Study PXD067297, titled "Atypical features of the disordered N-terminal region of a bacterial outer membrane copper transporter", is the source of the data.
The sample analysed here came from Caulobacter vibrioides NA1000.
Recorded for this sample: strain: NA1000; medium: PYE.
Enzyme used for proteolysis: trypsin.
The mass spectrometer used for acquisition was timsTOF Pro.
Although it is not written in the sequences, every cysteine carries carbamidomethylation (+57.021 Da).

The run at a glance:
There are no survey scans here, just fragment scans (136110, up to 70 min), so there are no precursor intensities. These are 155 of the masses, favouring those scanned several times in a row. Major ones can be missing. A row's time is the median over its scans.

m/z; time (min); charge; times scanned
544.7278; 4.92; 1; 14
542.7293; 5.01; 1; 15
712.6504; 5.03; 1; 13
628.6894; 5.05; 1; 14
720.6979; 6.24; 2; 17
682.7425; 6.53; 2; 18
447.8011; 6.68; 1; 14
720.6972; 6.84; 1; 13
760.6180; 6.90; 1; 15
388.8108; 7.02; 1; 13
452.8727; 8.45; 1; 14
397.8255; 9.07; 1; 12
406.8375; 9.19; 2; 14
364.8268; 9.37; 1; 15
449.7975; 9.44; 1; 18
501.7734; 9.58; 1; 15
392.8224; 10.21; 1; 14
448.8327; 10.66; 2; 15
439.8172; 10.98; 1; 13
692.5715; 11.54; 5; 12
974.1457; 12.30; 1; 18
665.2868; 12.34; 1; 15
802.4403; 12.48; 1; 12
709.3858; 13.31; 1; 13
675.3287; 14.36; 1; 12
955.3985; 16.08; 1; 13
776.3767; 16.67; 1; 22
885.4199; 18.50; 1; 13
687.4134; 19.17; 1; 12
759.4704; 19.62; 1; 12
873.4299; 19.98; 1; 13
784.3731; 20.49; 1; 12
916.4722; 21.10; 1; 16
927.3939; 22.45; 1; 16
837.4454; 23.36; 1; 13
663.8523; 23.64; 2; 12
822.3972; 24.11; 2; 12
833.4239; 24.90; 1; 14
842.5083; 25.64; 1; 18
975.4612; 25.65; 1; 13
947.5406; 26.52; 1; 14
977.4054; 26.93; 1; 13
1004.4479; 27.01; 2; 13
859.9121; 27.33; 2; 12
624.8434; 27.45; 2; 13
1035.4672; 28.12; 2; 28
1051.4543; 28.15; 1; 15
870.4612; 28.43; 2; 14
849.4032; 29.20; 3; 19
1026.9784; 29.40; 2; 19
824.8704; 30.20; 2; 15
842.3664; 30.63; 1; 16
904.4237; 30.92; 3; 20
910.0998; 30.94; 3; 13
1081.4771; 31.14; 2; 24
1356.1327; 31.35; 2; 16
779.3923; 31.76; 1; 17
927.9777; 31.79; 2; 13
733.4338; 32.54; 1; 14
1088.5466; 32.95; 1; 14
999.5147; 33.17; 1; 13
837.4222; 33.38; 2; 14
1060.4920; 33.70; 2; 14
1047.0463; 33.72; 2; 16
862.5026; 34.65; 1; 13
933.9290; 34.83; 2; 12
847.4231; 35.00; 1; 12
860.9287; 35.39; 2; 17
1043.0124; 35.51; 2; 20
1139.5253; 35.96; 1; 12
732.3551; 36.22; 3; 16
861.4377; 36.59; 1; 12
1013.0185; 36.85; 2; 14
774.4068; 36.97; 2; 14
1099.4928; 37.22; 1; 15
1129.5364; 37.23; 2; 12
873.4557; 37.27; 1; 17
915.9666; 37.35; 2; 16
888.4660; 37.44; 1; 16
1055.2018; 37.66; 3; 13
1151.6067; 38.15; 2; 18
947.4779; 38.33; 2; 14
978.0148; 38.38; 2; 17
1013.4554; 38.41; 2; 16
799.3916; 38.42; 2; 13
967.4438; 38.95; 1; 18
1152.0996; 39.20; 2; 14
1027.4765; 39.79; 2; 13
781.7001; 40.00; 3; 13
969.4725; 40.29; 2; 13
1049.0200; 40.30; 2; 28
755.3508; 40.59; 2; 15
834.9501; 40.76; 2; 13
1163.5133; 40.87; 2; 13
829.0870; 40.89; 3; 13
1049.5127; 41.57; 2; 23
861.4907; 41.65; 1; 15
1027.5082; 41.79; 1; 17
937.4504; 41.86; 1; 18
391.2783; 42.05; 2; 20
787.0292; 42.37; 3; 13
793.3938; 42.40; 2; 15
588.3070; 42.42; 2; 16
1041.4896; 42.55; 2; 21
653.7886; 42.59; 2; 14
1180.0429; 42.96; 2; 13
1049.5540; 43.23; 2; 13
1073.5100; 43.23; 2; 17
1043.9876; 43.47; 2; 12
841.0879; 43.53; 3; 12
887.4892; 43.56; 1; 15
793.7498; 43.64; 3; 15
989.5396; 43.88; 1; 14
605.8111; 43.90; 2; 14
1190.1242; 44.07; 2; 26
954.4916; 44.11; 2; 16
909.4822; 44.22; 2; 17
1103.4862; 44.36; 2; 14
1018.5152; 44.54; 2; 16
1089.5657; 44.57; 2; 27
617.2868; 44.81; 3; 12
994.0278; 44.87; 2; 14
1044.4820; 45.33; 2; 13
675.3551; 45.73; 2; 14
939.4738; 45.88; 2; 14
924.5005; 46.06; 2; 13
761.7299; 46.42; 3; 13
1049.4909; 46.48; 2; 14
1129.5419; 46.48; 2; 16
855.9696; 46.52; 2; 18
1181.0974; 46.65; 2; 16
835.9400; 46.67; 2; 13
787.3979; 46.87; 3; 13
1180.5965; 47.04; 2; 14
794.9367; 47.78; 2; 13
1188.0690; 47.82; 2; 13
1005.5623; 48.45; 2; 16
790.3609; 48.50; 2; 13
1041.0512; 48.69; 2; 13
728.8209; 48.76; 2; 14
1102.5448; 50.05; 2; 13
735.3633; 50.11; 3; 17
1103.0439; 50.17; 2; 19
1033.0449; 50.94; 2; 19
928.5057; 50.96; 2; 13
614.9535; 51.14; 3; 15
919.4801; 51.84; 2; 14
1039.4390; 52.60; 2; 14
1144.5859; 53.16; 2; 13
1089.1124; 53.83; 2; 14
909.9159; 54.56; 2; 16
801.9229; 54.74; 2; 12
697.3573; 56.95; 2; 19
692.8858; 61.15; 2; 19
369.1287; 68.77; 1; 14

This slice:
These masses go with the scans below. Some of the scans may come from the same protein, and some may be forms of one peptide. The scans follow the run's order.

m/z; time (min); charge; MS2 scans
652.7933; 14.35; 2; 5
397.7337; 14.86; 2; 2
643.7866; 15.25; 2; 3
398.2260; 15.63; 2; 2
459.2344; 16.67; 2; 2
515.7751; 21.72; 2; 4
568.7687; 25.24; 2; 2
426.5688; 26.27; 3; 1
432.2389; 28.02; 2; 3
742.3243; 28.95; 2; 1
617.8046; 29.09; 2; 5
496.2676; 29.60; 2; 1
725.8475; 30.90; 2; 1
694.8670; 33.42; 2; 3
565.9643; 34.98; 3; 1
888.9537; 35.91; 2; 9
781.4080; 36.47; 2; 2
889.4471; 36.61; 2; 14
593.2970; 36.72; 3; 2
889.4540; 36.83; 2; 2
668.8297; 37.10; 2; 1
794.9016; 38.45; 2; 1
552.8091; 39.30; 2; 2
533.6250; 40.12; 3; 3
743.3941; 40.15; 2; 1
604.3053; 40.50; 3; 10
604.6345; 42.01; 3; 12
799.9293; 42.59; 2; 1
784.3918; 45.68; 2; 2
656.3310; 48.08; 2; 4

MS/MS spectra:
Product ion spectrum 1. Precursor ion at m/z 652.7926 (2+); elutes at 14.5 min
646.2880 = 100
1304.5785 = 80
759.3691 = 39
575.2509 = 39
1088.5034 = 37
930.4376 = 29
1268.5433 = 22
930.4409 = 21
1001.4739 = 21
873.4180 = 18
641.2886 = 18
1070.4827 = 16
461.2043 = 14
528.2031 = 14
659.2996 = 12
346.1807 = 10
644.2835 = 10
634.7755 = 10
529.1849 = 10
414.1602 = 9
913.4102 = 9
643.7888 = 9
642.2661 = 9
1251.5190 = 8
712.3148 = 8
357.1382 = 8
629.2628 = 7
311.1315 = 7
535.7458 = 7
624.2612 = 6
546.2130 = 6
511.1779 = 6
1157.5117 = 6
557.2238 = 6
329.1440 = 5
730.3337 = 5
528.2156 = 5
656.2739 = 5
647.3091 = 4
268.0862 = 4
Peak annotations:
y3 +NGR	346.1807
y4 +D	461.2043
y5 +N	575.2509
y6 +A	646.2880
y7 +L	759.3691
y8 +N	873.4180
y9 +G	930.4376
y10 +A	1001.4739
y11 +S	1088.5034
b6	546.2130
b7 +L	659.2996
b8 +A	730.3337
y6-NH3	629.2628
y9-NH3	913.4102
y11-H2O	1070.4827
y11-H2O²⁺	535.7458
y12-H2O	1157.5117
b4-H2O	357.1382
b5-H2O	414.1602
b6-H2O	528.2031
b6-NH3	529.1849
b7-H2O	641.2886
b7-NH3	642.2661
b8-H2O	712.3148
p-H2O²⁺	643.7888
p-NH3²⁺	644.2835
p	1304.5785
Call: Q(+0.98)SSAGNLANDNGR - fairly high, 95%

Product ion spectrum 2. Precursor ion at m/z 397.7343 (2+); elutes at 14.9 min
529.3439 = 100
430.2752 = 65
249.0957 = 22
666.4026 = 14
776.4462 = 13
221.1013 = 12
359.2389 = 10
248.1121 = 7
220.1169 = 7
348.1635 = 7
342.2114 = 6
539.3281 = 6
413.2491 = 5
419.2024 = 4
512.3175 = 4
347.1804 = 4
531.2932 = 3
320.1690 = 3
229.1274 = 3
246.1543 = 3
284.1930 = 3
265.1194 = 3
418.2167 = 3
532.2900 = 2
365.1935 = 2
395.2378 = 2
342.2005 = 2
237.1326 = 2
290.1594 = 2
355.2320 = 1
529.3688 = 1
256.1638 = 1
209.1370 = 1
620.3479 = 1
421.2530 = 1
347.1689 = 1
Peak annotations:
y2 +AR	246.1543
y3 +L	359.2389
y4 +A	430.2752
y5 +V	529.3439
y6 +H	666.4026
b3 +QHV	365.1935
b6 +ALA	620.3479
y2-NH3	229.1274
y3-NH3	342.2114
y4-NH3	413.2491
y5-NH3	512.3175
b2-H2O	248.1121
b2-NH3	249.0957
b3-H2O	347.1804
b3-NH3	348.1635
b4-H2O	418.2167
b4-NH3	419.2024
b5-NH3	532.2900
int HV-CO	209.1370
int HV	237.1326
int ALA	256.1638
int VALA	355.2320
int HVAL	421.2530
Call: QHVALAR - high, 99%

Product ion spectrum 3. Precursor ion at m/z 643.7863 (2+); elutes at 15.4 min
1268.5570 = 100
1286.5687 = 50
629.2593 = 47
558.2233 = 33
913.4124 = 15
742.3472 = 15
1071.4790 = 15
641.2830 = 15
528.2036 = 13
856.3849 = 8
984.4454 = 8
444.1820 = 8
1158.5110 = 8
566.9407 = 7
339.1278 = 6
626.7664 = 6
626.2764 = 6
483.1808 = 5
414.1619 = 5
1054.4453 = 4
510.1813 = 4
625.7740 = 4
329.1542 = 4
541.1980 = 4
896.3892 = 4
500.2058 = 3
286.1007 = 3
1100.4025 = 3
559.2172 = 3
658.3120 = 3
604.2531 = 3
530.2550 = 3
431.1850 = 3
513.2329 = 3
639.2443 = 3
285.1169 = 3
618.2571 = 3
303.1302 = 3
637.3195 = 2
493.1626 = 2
Peak annotations:
y3 +N(-17.03)GR	329.1542
y4 +D	444.1820
y5 +N	558.2233
y6 +A	629.2593
y7 +L	742.3472
y8 +N	856.3849
y9 +G	913.4124
y10 +A	984.4454
y11 +S	1071.4790
y12 +S	1158.5110
b3 +QSS	303.1302
b5 +AG	431.1850
b7 +NL	658.3120
y5-NH3	541.1980
y9-NH3	896.3892
y11-NH3	1054.4453
b3-H2O	285.1169
b3-NH3	286.1007
b5-NH3	414.1619
b6-NH3	528.2036
b7-NH3	641.2830
p	1286.5687
Call: QSSAGNLANDN(-17.03)GR - medium, 70%

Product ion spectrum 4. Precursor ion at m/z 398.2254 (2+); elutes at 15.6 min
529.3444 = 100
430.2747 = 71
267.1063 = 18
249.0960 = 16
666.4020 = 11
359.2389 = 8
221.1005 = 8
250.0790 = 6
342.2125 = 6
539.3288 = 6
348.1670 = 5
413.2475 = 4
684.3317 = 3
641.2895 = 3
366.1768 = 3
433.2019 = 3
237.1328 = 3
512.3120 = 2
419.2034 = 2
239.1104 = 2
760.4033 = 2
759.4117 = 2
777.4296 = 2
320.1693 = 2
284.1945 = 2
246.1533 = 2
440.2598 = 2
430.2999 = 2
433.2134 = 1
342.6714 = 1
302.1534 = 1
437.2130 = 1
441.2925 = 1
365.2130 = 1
Relative to scan 2, the neutral mass is about 0.98 Da heavier. The peaks in common include scan 2's y2, y3, y4, y5 and y6. Moved by the same mass: that scan's b3 to 366.1768.
Peak annotations:
y2 +AR	246.1533
y3 +L	359.2389
y4 +A	430.2747
y5 +V	529.3444
y6 +H	666.4020
b2 +Q(+0.98)H	267.1063
b3 +V	366.1768
b4 +A	437.2130
y3-NH3	342.2125
y4-NH3	413.2475
y5-NH3	512.3120
b2-H2O	249.0960
b2-NH3	250.0790
b3-H2O	348.1670
b4-H2O	419.2034
a2	239.1104
int HV	237.1328
int VAL	284.1945
Call: Q(+0.98)HVALAR - high, 99%

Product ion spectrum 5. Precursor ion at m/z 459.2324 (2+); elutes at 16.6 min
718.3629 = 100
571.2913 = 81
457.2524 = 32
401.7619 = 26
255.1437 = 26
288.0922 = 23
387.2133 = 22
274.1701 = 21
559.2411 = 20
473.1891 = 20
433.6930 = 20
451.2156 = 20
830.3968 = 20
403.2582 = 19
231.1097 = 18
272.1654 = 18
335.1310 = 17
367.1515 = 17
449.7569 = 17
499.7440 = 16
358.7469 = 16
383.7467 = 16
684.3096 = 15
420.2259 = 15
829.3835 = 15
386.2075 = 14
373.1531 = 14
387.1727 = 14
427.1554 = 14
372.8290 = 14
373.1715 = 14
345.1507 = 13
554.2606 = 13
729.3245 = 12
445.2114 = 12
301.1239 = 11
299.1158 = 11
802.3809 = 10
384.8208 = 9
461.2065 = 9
Peak annotations:
y2 +PR	272.1654
y3 +N	386.2075
y4 +A	457.2524
y5 +N	571.2913
y6 +F	718.3629
b4	461.2065
y2-NH3	255.1437
y5-NH3	554.2606
y7-NH3	829.3835
Call: AQFNANPR - high, 98%

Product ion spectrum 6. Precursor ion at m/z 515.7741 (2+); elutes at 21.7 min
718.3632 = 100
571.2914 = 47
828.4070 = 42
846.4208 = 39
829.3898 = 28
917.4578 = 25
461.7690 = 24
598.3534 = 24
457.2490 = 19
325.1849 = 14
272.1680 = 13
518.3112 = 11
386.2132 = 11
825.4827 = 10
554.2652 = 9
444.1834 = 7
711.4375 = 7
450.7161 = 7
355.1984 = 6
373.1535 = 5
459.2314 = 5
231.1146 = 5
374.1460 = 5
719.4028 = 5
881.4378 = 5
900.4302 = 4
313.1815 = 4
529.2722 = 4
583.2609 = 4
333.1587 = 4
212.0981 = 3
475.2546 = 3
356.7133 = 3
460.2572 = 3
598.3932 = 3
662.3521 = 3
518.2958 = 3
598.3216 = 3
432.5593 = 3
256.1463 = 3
Relative to scan 5, the neutral mass is about 113.08 Da heavier. Recurring here: scan 5's y2, y3, y4, y5 and y6.
Peak annotations:
y2 +PR	272.1680
y3 +N	386.2132
y4 +A	457.2490
y5 +N	571.2914
y6 +F	718.3632
y7 +Q	846.4208
y8 +A	917.4578
y8²⁺	459.2314
b3 +LAQ	313.1815
b4 +F	460.2572
y5-NH3	554.2652
y7-NH3	829.3898
y8-NH3	900.4302
y8-NH3²⁺	450.7161
Call: LAQFNANPR - high, 99%

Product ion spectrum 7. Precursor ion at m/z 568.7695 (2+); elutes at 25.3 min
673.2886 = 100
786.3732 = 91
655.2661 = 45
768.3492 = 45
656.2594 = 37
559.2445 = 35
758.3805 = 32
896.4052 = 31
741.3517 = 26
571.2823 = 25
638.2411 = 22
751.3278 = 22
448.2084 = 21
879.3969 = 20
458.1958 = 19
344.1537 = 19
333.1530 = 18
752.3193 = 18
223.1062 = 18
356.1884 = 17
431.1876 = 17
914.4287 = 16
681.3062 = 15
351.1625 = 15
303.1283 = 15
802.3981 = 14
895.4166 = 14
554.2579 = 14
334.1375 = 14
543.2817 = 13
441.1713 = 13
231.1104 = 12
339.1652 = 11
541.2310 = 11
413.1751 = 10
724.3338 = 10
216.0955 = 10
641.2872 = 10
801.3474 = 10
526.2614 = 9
Peak annotations:
y2 +FG	223.1062
y3 +Q	351.1625
b2 +SQ	216.0955
b3 +S	303.1283
b4 +Q	431.1876
b5 +Q	559.2445
b6 +N	673.2886
b7 +I	786.3732
b8 +Q	914.4287
y3-H2O	333.1530
y3-NH3	334.1375
b4-H2O	413.1751
b5-H2O	541.2310
b6-NH3	656.2594
b7-H2O	768.3492
b8-H2O	896.4052
a7	758.3805
int QSQ	344.1537
int QNI	356.1884
int SQQN	458.1958
Call: SQSQQNIQFG - high, 99%

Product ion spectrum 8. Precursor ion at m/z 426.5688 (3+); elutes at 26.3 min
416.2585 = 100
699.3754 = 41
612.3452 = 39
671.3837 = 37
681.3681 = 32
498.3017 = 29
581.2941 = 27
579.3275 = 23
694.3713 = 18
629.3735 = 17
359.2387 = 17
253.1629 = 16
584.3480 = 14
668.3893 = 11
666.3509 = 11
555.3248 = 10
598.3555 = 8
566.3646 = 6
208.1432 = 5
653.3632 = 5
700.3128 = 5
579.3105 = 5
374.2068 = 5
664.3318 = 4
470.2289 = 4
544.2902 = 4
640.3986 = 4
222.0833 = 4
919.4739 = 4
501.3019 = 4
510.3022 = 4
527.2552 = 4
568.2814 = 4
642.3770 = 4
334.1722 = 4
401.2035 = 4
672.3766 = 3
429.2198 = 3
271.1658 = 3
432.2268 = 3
Peak annotations:
y3 +LAR	359.2387
y4 +G	416.2585
y5 +Y	579.3275
y6 +S	666.3509
b4	498.3017
b5 +G	555.3248
b6 +G	612.3452
b7 +S	699.3754
b9 +YG	919.4739
b2-NH3	253.1629
b7-H2O	681.3681
a6	584.3480
a7	671.3837
int YGL	334.1722
Call: IRLDGGSYGLAR - low, 50%; alternatively IRIDGGSYGLAR - low, 50%
These differ only by I and L, which have the same mass.

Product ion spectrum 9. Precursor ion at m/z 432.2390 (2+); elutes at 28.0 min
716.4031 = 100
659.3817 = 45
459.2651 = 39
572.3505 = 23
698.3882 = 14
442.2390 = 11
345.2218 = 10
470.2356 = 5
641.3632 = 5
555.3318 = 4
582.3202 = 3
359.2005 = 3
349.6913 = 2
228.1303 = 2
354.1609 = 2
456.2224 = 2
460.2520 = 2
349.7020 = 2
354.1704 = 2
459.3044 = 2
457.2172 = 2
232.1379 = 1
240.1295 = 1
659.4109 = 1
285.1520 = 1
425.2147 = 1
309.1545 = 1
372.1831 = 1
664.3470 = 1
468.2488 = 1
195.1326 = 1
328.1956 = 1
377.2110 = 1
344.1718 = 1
Peak annotations:
y2 +GR	232.1379
y3 +I	345.2218
y4 +N	459.2651
y5 +L	572.3505
y6 +S	659.3817
y7 +G	716.4031
y3-NH3	328.1956
y4-NH3	442.2390
y6-H2O	641.3632
y7-H2O	698.3882
y7-H2O²⁺	349.7020
int NIG	285.1520
Call: FGSLNIGR - high, 99%

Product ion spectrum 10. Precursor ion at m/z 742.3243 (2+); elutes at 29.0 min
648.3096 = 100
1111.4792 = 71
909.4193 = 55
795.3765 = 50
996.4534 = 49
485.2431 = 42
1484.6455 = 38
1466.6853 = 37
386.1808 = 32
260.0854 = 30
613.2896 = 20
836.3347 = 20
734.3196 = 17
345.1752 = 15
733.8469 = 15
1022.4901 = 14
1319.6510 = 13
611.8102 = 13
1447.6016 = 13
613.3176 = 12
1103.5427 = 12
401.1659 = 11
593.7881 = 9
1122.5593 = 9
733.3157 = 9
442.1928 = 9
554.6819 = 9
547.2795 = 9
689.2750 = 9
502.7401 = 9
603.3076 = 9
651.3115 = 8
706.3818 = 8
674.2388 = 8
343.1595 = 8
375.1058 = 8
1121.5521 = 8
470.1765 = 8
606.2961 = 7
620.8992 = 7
Peak annotations:
y3 +NN(-17.03)R	386.1808
y4 +V	485.2431
y5 +Y	648.3096
y6 +F	795.3765
y7 +N	909.4193
y8 +S	996.4534
y9 +D	1111.4792
b3 +SGD	260.0854
b7	689.2750
b8 +F	836.3347
p-H2O²⁺	733.3157
int GDLD	401.1659
Call: SGDLDSNFYVNN(-17.03)R - very low, 35%; alternatively SGDLDSNFYVN(-17.03)NR - very low, 35%
The peaks do not settle the modification site.

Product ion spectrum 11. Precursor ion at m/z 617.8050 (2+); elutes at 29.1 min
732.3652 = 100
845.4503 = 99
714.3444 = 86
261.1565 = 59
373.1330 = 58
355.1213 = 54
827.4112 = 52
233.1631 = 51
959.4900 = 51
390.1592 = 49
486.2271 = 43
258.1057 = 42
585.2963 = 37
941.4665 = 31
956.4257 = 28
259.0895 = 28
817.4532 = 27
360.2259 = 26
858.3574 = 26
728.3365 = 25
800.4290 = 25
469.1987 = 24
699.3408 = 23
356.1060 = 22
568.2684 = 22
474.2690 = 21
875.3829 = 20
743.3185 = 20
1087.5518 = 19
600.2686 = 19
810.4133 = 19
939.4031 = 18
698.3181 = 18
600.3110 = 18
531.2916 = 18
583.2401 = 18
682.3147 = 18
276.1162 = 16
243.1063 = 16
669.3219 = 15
Peak annotations:
y2 +QE	276.1162
y3 +N	390.1592
y8	875.3829
b2 +FI	261.1565
b3 +V	360.2259
b4 +N	474.2690
b5 +G	531.2916
b7 +SN	732.3652
b8 +I	845.4503
b9 +N	959.4900
b10 +Q	1087.5518
y2-H2O	258.1057
y2-NH3	259.0895
y3-NH3	373.1330
y5-NH3	600.2686
y7-H2O	743.3185
y8-NH3	858.3574
y9-H2O	956.4257
b6-H2O	600.3110
b7-H2O	714.3444
b9-H2O	941.4665
a2	233.1631
a8	817.4532
int NQ	243.1063
Call: FIVNGSNINQE - high, 99%

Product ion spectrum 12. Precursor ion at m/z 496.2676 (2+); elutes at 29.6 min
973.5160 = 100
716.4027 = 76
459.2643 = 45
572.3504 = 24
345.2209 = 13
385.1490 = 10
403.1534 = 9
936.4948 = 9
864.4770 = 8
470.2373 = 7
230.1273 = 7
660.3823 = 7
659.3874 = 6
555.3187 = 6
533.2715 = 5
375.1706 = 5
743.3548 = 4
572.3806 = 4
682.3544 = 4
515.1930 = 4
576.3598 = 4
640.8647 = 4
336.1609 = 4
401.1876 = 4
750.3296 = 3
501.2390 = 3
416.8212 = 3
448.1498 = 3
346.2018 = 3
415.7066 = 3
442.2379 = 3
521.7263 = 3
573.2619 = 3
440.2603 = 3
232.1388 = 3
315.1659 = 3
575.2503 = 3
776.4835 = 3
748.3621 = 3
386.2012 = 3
Compared with scan 9, this peptide measures about 128.06 Da heavier. Shared peaks include that scan's y2, y3, y4, y5, y6 and y7.
Peak annotations:
y2 +GR	232.1388
y3 +I	345.2209
y4 +N	459.2643
y5 +L	572.3504
y6 +S	659.3874
y7 +G	716.4027
b5	533.2715
y4-NH3	442.2379
y5-NH3	555.3187
b4-NH3	403.1534
int SLN	315.1659
Call: QFGSLNIGR - high, 99%

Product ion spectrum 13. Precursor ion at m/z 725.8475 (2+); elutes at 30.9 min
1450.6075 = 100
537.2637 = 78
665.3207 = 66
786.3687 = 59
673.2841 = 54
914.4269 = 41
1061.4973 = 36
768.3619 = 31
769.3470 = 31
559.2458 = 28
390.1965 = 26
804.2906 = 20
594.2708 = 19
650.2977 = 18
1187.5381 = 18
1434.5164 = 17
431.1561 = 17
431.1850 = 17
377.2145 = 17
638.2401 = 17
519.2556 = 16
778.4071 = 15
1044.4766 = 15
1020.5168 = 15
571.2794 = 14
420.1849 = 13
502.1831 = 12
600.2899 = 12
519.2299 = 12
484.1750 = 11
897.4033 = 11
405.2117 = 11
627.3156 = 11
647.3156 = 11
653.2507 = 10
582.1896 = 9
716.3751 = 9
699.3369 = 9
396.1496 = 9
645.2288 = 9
Relative to scan 7, the neutral mass is about 314.16 Da heavier. The peaks in common include scan 7's b4, b5, b6, b7 and b8. Shifted by that mass: that scan's y2 to 537.2637 (y5 here), y3 to 665.3207 (y6 here).
Peak annotations:
y4	390.1965
y5 +F	537.2637
y6 +Q	665.3207
y7 +I	778.4071
y9 +QN	1020.5168
b4	431.1850
b5 +Q	559.2458
b6 +N	673.2841
b7 +I	786.3687
b8 +Q	914.4269
b9 +F	1061.4973
y5-H2O	519.2556
y6-H2O	647.3156
b7-H2O	768.3619
b7-NH3	769.3470
b8-NH3	897.4033
b9-NH3	1044.4766
b11-H2O	1187.5381
int FGSL	405.2117
int QFGS	420.1849
Call: SQSQQNIQFGSLN - high, 99%

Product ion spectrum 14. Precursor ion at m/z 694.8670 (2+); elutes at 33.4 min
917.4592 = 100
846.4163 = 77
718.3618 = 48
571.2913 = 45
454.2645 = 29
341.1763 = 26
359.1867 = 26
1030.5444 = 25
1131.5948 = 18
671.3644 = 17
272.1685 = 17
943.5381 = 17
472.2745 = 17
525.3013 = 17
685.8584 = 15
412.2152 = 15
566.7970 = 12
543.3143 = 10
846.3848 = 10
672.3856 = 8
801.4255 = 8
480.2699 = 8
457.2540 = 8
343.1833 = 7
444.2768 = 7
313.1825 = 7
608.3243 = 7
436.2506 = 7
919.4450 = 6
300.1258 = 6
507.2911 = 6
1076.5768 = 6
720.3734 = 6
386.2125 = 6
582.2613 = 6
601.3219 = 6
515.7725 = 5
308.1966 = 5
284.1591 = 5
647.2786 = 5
Compared with scan 6, this peptide measures about 358.19 Da heavier. The peaks in common include scan 6's y2, y3, y4, y5, y6, y7 and y8. Shifted by that mass: scan 6's b3 to 671.3644 (b7 here).
Peak annotations:
y2 +PR	272.1685
y3 +N	386.2125
y4 +A	457.2540
y5 +N	571.2913
y6 +F	718.3618
y7 +Q	846.4163
y8 +A	917.4592
y9 +L	1030.5444
y9²⁺	515.7725
y10 +T	1131.5948
b4	359.1867
b5 +L	472.2745
b6 +A	543.3143
b7 +Q	671.3644
b4-H2O	341.1763
b5-H2O	454.2645
b6-H2O	525.3013
b8-NH3	801.4255
a5	444.2768
p-H2O²⁺	685.8584
Call: GSLTLAQFNANPR - high, 99%

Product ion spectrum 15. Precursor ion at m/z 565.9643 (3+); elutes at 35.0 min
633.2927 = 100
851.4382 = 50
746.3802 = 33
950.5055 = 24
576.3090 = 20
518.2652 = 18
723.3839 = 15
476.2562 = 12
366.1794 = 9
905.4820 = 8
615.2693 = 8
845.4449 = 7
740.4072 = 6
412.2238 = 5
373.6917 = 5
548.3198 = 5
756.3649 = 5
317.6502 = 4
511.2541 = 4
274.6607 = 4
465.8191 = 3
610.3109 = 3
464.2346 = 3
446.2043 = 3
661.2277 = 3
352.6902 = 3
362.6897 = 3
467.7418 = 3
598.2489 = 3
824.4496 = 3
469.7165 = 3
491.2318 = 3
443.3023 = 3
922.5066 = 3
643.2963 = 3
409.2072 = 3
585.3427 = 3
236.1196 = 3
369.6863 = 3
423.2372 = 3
Peak annotations:
y4	518.2652
y5 +D	633.2927
y6 +I	746.3802
y6²⁺	373.6917
y7 +V	845.4449
b3 +LDH	366.1794
b5 +PI	576.3090
b6 +F	723.3839
b7 +Q	851.4382
b8 +V	950.5055
a5	548.3198
a8	922.5066
Call: LDHPIFQVIDQQSR - high, 99%

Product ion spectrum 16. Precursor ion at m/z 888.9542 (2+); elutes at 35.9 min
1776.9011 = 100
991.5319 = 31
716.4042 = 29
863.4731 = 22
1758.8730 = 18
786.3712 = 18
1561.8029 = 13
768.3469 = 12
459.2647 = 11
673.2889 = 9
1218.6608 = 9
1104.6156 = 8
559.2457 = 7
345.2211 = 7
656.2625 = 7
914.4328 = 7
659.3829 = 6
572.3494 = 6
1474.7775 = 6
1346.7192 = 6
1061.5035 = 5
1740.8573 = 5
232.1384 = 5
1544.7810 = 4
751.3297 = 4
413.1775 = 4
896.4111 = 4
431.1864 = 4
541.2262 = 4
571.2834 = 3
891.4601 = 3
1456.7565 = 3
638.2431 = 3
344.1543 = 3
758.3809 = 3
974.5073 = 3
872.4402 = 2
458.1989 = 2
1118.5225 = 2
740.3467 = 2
Against scan 13, this peptide measures about 326.21 Da heavier. The peaks in common include scan 13's b4, b5, b6, b7, b8 and b9. Moved by the same mass: scan 13's y4 to 716.4042 (y7 here), y5 to 863.4731 (y8 here), y6 to 991.5319 (y9 here), y7 to 1104.6156 (y10 here), y9 to 1346.7192 (y12 here).
Peak annotations:
y2 +GR	232.1384
y3 +I	345.2211
y4 +N	459.2647
y5 +L	572.3494
y6 +S	659.3829
y7 +G	716.4042
y8 +F	863.4731
y9 +Q	991.5319
y10 +I	1104.6156
y11 +N	1218.6608
y12 +Q	1346.7192
y13 +Q	1474.7775
y14 +S	1561.8029
b4	431.1864
b5 +Q	559.2457
b6 +N	673.2889
b7 +I	786.3712
b8 +Q	914.4328
b9 +F	1061.5035
b10 +G	1118.5225
y9-NH3	974.5073
y13-H2O	1456.7565
y14-NH3	1544.7810
b4-H2O	413.1775
b6-NH3	656.2625
b8-H2O	896.4111
a7	758.3809
p	1776.9011
int QSQ	344.1543
int SQQN	458.1989
Call: SQSQQNIQFGSLNIGR - high, 99%

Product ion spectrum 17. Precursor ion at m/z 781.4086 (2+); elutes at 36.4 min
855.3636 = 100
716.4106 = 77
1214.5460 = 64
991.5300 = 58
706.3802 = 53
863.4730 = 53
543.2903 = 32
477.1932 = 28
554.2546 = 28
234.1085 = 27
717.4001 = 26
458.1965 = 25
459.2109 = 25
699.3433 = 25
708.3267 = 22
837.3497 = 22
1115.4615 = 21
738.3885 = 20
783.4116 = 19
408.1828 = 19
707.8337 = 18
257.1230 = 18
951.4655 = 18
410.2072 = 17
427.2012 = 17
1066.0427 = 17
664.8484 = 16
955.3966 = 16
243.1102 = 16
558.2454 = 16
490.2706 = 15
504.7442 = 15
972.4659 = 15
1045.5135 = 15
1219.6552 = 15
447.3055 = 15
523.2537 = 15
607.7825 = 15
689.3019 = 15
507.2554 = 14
Against scan 16, this peptide measures about 215.09 Da lighter. The peaks in common include scan 16's y7, y8 and y9. Shifted by that mass: scan 16's b6 to 458.1965 (b4 here), b8 to 699.3433 (b6 here).
Peak annotations:
y7	716.4106
y8 +F	863.4730
y9 +Q	991.5300
b4	458.1965
b6 +IQ	699.3433
y12-H2O²⁺	664.8484
b5-NH3	554.2546
b9-H2O	972.4659
Call: SQQNIQFGSLNIGR - medium, 80%

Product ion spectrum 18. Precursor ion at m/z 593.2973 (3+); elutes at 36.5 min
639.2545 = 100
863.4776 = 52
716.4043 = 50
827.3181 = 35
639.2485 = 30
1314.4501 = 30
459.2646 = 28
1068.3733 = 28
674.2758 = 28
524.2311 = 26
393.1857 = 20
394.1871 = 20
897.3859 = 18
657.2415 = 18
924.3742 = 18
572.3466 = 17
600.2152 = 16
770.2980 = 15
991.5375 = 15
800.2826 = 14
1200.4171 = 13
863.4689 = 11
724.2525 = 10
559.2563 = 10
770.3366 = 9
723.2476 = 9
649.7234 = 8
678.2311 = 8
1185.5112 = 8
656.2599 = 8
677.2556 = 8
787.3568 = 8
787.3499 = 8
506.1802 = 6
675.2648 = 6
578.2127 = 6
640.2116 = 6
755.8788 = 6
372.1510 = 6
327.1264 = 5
Peak annotations:
y4	459.2646
y5 +L	572.3466
y7 +GS	716.4043
y8 +F	863.4776
y9 +Q	991.5375
b6	674.2758
b7 +I	787.3568
b6-H2O	656.2599
b6-NH3	657.2415
b7-NH3	770.3366
Call: SQ(+0.98)SQQNIQFGSLNIGR - very low, 30%; alternatively SQSQ(+0.98)QNIQFGSLNIGR - very low, 25%; alternatively SQSQQ(+0.98)NIQFGSLNIGR - very low, 15%; alternatively SQSQQN(+0.98)IQFGSLNIGR - very low, 15%
The peaks do not settle the modification site.

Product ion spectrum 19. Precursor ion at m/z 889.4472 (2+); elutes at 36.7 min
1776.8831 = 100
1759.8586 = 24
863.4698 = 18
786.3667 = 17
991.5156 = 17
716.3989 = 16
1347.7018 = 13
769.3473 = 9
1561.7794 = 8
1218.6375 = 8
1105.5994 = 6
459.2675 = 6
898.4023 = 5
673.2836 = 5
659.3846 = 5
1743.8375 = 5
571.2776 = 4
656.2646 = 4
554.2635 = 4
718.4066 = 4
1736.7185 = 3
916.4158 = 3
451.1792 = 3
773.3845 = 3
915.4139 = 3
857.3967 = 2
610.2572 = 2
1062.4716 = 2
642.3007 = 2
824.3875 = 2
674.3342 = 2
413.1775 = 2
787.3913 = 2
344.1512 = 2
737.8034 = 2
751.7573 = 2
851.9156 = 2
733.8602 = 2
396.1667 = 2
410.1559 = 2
Relative to scan 16, the neutral mass is about 0.99 Da heavier. Shared peaks include that scan's b6, b7, y4, y6, y7 and y8. Moved by the same mass: that scan's b8 to 915.4139, b9 to 1062.4716, y10 to 1105.5994, y12 to 1347.7018.
Peak annotations:
y4	459.2675
y6 +SL	659.3846
y7 +G	716.3989
y8 +F	863.4698
y10 +IQ(+0.98)	1105.5994
y12 +QN	1347.7018
b6	673.2836
b7 +I	786.3667
b8 +Q(+0.98)	915.4139
b9 +F	1062.4716
y14-NH3²⁺	773.3845
b4-H2O	413.1775
b6-NH3	656.2646
b7-NH3	769.3473
b8-NH3	898.4023
Call: SQSQQNIQ(+0.98)FGSLNIGR - medium, 75%; alternatively SQSQQNIQFGSLNIGR via the M+1 peak - very low, 10%
The 1 Da shift has two readings: isotope or deamidation.

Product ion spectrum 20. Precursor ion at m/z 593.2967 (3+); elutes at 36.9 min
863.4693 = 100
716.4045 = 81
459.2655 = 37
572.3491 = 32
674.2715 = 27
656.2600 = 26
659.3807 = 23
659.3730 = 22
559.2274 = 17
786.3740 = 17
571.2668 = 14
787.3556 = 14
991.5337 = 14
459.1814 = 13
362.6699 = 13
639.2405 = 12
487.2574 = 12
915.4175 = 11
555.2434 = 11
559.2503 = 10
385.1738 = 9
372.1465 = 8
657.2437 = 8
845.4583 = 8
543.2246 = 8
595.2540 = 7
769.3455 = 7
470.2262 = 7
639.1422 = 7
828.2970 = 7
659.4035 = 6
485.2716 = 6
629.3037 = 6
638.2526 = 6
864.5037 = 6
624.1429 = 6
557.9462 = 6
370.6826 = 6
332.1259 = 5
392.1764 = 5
Peak annotations:
y4	459.2655
y5 +L	572.3491
y6 +S	659.3807
y7 +G	716.4045
y8 +F	863.4693
y9 +Q	991.5337
b5	559.2503
b6 +N(+0.98)	674.2715
b7 +I	787.3556
b8 +Q	915.4175
y8-H2O	845.4583
y9-H2O²⁺	487.2574
b6-H2O	656.2600
b6-NH3	657.2437
b7-H2O	769.3455
int SQQN(+0.98)	459.1814
Call: SQSQQN(+0.98)IQFGSLNIGR - low, 50%; alternatively SQ(+0.98)SQQNIQFGSLNIGR - very low, 20%; alternatively SQSQ(+0.98)QNIQFGSLNIGR - very low, 15%; alternatively SQSQQ(+0.98)NIQFGSLNIGR - very low, 10%
The peaks do not settle the modification site.

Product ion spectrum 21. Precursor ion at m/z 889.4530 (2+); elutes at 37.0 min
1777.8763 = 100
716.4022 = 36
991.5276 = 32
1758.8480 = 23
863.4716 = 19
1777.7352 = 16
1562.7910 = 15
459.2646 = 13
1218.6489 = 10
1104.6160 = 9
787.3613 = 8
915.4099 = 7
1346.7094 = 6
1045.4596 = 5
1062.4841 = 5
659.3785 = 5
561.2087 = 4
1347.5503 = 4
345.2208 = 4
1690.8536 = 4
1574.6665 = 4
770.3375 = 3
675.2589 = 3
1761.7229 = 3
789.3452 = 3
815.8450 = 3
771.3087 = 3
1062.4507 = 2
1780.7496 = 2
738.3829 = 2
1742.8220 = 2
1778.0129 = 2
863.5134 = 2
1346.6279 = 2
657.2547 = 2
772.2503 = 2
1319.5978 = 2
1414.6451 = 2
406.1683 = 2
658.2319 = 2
Relative to scan 16, the neutral mass is about 1.00 Da heavier. Recurring here: scan 16's y4, y6, y7, y8, y9, y10, y11 and y12. Shifted by that mass: that scan's b7 to 787.3613, b8 to 915.4099, b9 to 1062.4841, y14 to 1562.7910.
Peak annotations:
y3 +IGR	345.2208
y4 +N	459.2646
y6 +SL	659.3785
y7 +G	716.4022
y8 +F	863.4716
y9 +Q	991.5276
y10 +I	1104.6160
y11 +N	1218.6489
y12 +Q	1346.7094
y13²⁺ +Q(+0.98)	738.3829
y14 +S	1562.7910
y15 +Q	1690.8536
b7	787.3613
b8 +Q	915.4099
b9 +F	1062.4841
b12 +GSL	1319.5978
b6-NH3	657.2547
b7-NH3	770.3375
b9-NH3	1045.4596
p	1777.8763
Call: SQSQ(+0.98)QNIQFGSLNIGR - fairly high, 85%

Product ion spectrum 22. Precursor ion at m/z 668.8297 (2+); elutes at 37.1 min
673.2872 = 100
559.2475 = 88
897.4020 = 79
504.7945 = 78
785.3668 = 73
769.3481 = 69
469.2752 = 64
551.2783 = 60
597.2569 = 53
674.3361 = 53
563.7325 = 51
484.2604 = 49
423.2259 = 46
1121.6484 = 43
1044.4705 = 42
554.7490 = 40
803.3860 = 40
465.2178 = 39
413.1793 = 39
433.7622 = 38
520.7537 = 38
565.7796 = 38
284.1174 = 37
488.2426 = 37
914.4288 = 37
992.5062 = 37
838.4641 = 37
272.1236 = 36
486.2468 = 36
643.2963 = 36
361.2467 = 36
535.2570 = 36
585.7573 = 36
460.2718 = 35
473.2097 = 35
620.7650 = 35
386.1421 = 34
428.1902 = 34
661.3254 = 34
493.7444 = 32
Compared with scan 13, this peptide measures about 114.04 Da lighter. The peaks in common include scan 13's b5, b6 and b8. Moved by the same mass: scan 13's y5 to 423.2259 (y4 here), y6 to 551.2783 (y5 here).
Peak annotations:
y4	423.2259
y5 +Q	551.2783
b5	559.2475
b6 +N	673.2872
b8 +IQ	914.4288
b4-H2O	413.1793
b7-NH3	769.3481
b8-NH3	897.4020
b9-NH3	1044.4705
Call: SQSQQNIQFGSL - medium, 75%

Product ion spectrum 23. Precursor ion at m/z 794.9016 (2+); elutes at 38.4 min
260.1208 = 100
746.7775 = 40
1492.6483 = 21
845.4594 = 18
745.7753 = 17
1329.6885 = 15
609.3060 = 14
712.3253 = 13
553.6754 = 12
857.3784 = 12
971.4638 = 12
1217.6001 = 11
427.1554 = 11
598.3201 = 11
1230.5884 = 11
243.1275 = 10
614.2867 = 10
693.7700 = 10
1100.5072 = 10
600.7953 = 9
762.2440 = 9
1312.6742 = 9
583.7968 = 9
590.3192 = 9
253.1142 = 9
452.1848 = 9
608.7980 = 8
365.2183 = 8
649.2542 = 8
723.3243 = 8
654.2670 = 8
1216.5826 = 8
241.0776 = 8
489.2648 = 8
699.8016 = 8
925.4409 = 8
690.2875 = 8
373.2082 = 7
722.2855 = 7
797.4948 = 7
Peak annotations:
y3 +PGS	260.1208
y4 +I	373.2082
y9	971.4638
b8	845.4594
b11 +NQE	1216.5826
b12 +I	1329.6885
b12-NH3	1312.6742
Call: FIVNGSNINQEIPGS - medium, 75%

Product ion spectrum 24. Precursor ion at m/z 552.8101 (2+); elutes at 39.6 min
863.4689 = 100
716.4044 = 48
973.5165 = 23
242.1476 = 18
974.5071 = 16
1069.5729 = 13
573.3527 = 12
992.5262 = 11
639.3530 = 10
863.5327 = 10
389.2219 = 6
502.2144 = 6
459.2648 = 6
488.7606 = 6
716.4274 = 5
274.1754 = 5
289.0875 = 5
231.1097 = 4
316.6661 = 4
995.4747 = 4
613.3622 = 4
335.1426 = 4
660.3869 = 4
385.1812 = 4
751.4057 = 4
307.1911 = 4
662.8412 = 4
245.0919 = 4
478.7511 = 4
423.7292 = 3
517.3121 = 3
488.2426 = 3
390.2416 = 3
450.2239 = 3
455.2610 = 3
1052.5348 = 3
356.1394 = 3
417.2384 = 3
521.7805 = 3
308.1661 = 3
Against scan 16, the neutral mass is about 672.29 Da lighter. Recurring here: that scan's y4, y7 and y8. Moved by the same mass: scan 16's b8 to 242.1476 (b2 here), b9 to 389.2219 (b3 here).
Peak annotations:
y4	459.2648
y7 +GSL	716.4044
y8 +F	863.4689
b2 +IQ	242.1476
b3 +F	389.2219
y8-NH3²⁺	423.7292
y9-H2O	973.5165
y9-NH3	974.5071
Call: IQFGSLNIGR - low, 55%

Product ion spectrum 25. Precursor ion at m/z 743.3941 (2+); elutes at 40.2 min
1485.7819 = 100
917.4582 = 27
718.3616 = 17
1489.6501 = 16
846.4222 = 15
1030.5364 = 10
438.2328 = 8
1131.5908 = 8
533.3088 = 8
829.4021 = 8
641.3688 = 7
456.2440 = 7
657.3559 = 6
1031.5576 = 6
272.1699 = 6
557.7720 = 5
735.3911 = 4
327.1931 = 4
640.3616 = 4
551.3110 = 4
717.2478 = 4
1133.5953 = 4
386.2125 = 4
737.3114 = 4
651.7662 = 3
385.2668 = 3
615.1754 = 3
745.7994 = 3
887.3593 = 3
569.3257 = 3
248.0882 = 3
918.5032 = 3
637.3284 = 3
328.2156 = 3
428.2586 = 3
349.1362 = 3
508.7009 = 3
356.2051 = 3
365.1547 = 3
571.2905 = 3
Relative to scan 14, the neutral mass is about 97.05 Da heavier. The peaks in common include that scan's y2, y3, y5, y6, y7, y8, y9 and y10. Moved by the same mass: that scan's b4 to 456.2440 (b5 here), b5 to 569.3257 (b6 here), b6 to 640.3616 (b7 here).
Peak annotations:
y2 +PR	272.1699
y3 +N	386.2125
y5 +NA	571.2905
y6 +F	718.3616
y7 +Q	846.4222
y8 +A	917.4582
y9 +L	1030.5364
y10 +T	1131.5908
b5	456.2440
b6 +L	569.3257
b7 +A	640.3616
y12-H2O²⁺	657.3559
b5-H2O	438.2328
b6-H2O	551.3110
p	1485.7819
Call: PGSLTLAQFNANPR - high, 99%

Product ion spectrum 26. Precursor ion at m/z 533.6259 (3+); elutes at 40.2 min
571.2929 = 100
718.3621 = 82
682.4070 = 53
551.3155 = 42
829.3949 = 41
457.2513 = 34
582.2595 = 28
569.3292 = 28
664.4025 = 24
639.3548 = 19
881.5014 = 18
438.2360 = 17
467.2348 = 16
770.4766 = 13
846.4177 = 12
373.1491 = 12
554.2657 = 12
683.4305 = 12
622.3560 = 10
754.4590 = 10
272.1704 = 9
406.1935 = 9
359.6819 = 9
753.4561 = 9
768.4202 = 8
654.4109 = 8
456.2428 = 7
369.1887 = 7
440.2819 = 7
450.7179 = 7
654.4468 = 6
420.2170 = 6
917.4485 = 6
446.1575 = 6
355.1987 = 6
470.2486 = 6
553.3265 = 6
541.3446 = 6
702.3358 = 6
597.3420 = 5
Against scan 25, this peptide measures about 113.08 Da heavier. Shared peaks include scan 25's y2, y5, y6, y7 and y8. Shifted by that mass: that scan's b5 to 569.3292 (b6 here), b6 to 682.4070 (b7 here), b7 to 753.4561 (b8 here).
Peak annotations:
y2 +PR	272.1704
y4 +AN	457.2513
y5 +N	571.2929
y6 +F	718.3621
y6²⁺	359.6819
y7 +Q	846.4177
y8 +A	917.4485
b4	355.1987
b6 +LT	569.3292
b7 +L	682.4070
b8 +A	753.4561
b9 +Q	881.5014
y3-NH3	369.1887
y5-NH3	554.2657
y7-NH3	829.3949
y8-NH3²⁺	450.7179
b6-H2O	551.3155
b7-H2O	664.4025
int PGSLT	456.2428
Call: IPGSLTLAQFNANPR - high, 98%

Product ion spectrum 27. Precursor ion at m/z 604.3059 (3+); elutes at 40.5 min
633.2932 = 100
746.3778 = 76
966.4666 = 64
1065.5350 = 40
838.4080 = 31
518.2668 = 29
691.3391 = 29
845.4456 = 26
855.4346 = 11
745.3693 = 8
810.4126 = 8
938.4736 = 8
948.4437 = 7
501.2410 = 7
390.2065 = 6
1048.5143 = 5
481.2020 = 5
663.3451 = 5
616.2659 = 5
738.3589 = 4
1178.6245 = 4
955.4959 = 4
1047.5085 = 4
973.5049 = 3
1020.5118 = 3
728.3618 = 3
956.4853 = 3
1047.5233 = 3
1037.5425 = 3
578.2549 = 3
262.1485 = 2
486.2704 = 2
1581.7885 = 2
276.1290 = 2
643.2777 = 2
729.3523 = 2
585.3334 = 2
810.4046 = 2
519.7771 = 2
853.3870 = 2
Against scan 15, the neutral mass is about 115.02 Da heavier. Shared peaks include that scan's y4, y5, y6 and y7. Shifted by that mass: scan 15's b3 to 481.2020 (b4 here), b5 to 691.3391 (b6 here), b6 to 838.4080 (b7 here), b7 to 966.4666 (b8 here), b8 to 1065.5350 (b9 here).
Peak annotations:
y2 +SR	262.1485
y3 +Q	390.2065
y4 +Q	518.2668
y5 +D	633.2932
y6 +I	746.3778
y7 +V	845.4456
y8 +Q	973.5049
b4	481.2020
b5 +P	578.2549
b6 +I	691.3391
b7 +F	838.4080
b8 +Q	966.4666
b9 +V	1065.5350
b10 +I	1178.6245
y4-NH3	501.2410
y5-NH3	616.2659
y6-H2O	728.3618
y6-NH3	729.3523
y8-H2O	955.4959
y8-NH3	956.4853
b9-H2O	1047.5233
b9-NH3	1048.5143
a6	663.3451
a7	810.4126
a8	938.4736
a9	1037.5425
int PIFQ	486.2704
Call: DLDHPIFQVIDQQSR - high, 99%

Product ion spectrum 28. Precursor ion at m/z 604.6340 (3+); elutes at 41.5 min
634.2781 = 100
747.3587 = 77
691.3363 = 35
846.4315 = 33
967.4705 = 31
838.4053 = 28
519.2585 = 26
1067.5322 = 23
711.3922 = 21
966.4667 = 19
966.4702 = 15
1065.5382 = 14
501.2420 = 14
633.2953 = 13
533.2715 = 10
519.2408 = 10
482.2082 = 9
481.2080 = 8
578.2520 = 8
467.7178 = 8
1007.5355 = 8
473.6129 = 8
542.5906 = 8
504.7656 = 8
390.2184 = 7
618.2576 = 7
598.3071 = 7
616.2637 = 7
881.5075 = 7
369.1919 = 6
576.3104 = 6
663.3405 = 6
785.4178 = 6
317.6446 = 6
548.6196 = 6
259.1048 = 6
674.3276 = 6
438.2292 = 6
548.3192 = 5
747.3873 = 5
Peak annotations:
y4	519.2585
y5 +D	634.2781
y5²⁺	317.6446
y6 +I	747.3587
y7 +V	846.4315
b4	481.2080
b5 +P	578.2520
b6 +I	691.3363
b7 +F	838.4053
b8 +Q	966.4667
b9 +V	1065.5382
b9²⁺	533.2715
y4-H2O	501.2420
y5-H2O	616.2637
a6	663.3405
Call: DLDHPIFQVIDQQ(+0.98)SR - low, 50%; alternatively DLDHPIFQVIDQ(+0.98)QSR - low, 50%
The peaks do not settle the modification site.

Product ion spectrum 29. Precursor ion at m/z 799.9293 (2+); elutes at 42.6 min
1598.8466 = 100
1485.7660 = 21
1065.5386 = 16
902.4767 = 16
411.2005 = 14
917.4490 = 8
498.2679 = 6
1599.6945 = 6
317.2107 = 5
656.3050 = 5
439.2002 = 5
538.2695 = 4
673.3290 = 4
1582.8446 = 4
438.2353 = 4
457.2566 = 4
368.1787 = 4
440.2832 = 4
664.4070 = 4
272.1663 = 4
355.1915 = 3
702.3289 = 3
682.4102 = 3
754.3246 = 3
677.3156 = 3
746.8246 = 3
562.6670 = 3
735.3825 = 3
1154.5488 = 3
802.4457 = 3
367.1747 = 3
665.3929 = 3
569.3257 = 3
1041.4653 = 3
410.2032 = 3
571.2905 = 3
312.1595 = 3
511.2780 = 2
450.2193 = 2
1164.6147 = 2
Same neutral mass as scan 26, at another charge, but 2 min later. The peaks in common include that scan's b4, b6, b7, y2, y4, y5 and y8.
Peak annotations:
y2 +PR	272.1663
y4 +AN	457.2566
y5 +N	571.2905
y8 +AQF	917.4490
y14	1485.7660
b4	355.1915
b6 +LT	569.3257
b7 +L	682.4102
b7-H2O	664.4070
p	1598.8466
Call: IPGSLTLAQFNANPR - fairly high, 85%

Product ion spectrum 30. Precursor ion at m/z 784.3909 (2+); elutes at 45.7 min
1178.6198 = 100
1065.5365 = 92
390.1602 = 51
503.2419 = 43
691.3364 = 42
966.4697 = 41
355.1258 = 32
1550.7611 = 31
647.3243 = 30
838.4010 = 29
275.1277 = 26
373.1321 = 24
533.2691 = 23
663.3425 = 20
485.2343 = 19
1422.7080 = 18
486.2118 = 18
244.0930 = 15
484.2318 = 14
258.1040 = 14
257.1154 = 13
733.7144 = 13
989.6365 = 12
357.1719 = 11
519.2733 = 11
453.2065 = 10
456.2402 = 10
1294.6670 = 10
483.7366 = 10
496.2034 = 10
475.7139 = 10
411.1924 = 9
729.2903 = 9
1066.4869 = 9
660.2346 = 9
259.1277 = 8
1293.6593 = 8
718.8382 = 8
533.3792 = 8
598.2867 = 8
Relative to scan 27, this peptide measures about 243.13 Da lighter. The peaks in common include scan 27's b6, b7, b8, b9 and b10. Moved by the same mass: scan 27's y5 to 390.1602 (y3 here), y6 to 503.2419 (y4 here).
Peak annotations:
y3 +DQQ	390.1602
y4 +I	503.2419
b6	691.3364
b7 +F	838.4010
b8 +Q	966.4697
b8²⁺	483.7366
b9 +V	1065.5365
b9²⁺	533.2691
b10 +I	1178.6198
b11 +D	1293.6593
b11²⁺	647.3243
y2-NH3	258.1040
y3-NH3	373.1321
y4-H2O	485.2343
y4-NH3	486.2118
a6	663.3425
int DQ	244.0930
int QVID	456.2402
b11 isotope	1294.6670
Call: DLDHPIFQVIDQQ - high, 99%

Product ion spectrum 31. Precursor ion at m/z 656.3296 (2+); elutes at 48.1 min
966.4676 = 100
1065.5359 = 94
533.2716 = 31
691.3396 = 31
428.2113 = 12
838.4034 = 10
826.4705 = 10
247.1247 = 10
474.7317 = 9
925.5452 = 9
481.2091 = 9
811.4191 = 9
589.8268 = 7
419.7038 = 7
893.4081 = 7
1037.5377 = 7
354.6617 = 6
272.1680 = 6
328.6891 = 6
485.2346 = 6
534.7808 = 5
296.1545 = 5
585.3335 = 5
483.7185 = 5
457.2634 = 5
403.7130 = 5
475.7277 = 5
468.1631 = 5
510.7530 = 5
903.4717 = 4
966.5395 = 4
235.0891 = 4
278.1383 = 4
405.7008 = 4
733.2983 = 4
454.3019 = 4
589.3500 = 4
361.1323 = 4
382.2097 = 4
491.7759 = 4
Relative to scan 30, this peptide measures about 256.12 Da lighter. Recurring here: that scan's b6, b7, b8, b9 and b9²⁺. Moved by the same mass: scan 30's y4 to 247.1247 (y2 here).
Peak annotations:
y2 +ID	247.1247
b4	481.2091
b6 +PI	691.3396
b7 +F	838.4034
b7²⁺	419.7038
b8 +Q	966.4676
b9 +V	1065.5359
b9²⁺	533.2716
b8-H2O²⁺	474.7317
a9	1037.5377
Call: DLDHPIFQVID - high, 98%

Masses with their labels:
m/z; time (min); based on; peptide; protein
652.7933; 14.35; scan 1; Q(+0.98)SSAGNLANDNGR; TonB dependent receptor (A0A0H3CDK2)
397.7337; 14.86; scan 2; QHVALAR; TonB dependent receptor (A0A0H3CDK2)
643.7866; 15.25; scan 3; QSSAGNLANDN(-17.03)GR (uncertain); TonB dependent receptor (A0A0H3CDK2), if the peptide is right
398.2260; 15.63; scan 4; Q(+0.98)HVALAR; TonB dependent receptor (A0A0H3CDK2)
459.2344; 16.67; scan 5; AQFNANPR; TonB dependent receptor (A0A0H3CDK2)
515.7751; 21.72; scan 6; LAQFNANPR; TonB dependent receptor (A0A0H3CDK2)
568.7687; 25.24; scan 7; SQSQQNIQFG; TonB dependent receptor (A0A0H3CDK2)
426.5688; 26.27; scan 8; IRLDGGSYGLAR (I or L uncertain); TonB dependent receptor (A0A0H3CDK2)
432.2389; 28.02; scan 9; FGSLNIGR; TonB dependent receptor (A0A0H3CDK2)
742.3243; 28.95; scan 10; SGDLDSNFYVNN(-17.03)R (only a guess); TonB dependent receptor (A0A0H3CDK2), if the peptide is right
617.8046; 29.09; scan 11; FIVNGSNINQE; TonB dependent receptor (A0A0H3CDK2)
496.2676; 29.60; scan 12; QFGSLNIGR; TonB dependent receptor (A0A0H3CDK2)
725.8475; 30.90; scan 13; SQSQQNIQFGSLN; TonB dependent receptor (A0A0H3CDK2)
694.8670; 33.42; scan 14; GSLTLAQFNANPR; TonB dependent receptor (A0A0H3CDK2)
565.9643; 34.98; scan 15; LDHPIFQVIDQQSR; TonB dependent receptor (A0A0H3CDK2)
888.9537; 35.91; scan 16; SQSQQNIQFGSLNIGR; TonB dependent receptor (A0A0H3CDK2)
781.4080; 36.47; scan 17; SQQNIQFGSLNIGR (uncertain); TonB dependent receptor (A0A0H3CDK2), if the peptide is right
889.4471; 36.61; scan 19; SQSQQNIQ(+0.98)FGSLNIGR (uncertain); TonB dependent receptor (A0A0H3CDK2)
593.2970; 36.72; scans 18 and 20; SQSQQN(+0.98)IQFGSLNIGR (site uncertain); TonB dependent receptor (A0A0H3CDK2)
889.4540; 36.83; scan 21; SQSQ(+0.98)QNIQFGSLNIGR; TonB dependent receptor (A0A0H3CDK2)
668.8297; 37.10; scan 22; SQSQQNIQFGSL (uncertain); TonB dependent receptor (A0A0H3CDK2), if the peptide is right
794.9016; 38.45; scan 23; FIVNGSNINQEIPGS (uncertain); TonB dependent receptor (A0A0H3CDK2), if the peptide is right
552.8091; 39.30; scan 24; IQFGSLNIGR (uncertain); TonB dependent receptor (A0A0H3CDK2), if the peptide is right
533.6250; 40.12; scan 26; IPGSLTLAQFNANPR; TonB dependent receptor (A0A0H3CDK2)
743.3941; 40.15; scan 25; PGSLTLAQFNANPR; TonB dependent receptor (A0A0H3CDK2)
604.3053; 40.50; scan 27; DLDHPIFQVIDQQSR; TonB dependent receptor (A0A0H3CDK2)
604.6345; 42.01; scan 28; DLDHPIFQVIDQQ(+0.98)SR (site uncertain); TonB dependent receptor (A0A0H3CDK2)
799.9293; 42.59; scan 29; IPGSLTLAQFNANPR; TonB dependent receptor (A0A0H3CDK2)
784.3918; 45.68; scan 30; DLDHPIFQVIDQQ; TonB dependent receptor (A0A0H3CDK2)
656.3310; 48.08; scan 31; DLDHPIFQVID; TonB dependent receptor (A0A0H3CDK2)

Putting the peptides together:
- Scans 1, 2, 4, 5, 6, 7, 8, 9, 11, 12, 13, 14, 15, 16, 18, 19, 20, 21, 25, 26, 27, 28, 29, 30 and 31: 18 peptides of TonB dependent receptor (CCNA_03615, A0A0H3CDK2). These scans cover residues 185-203, 224-239, 249-287 and 318-332 of its 686 residues. Scans 3, 10, 17, 22, 23 and 24 may belong here too.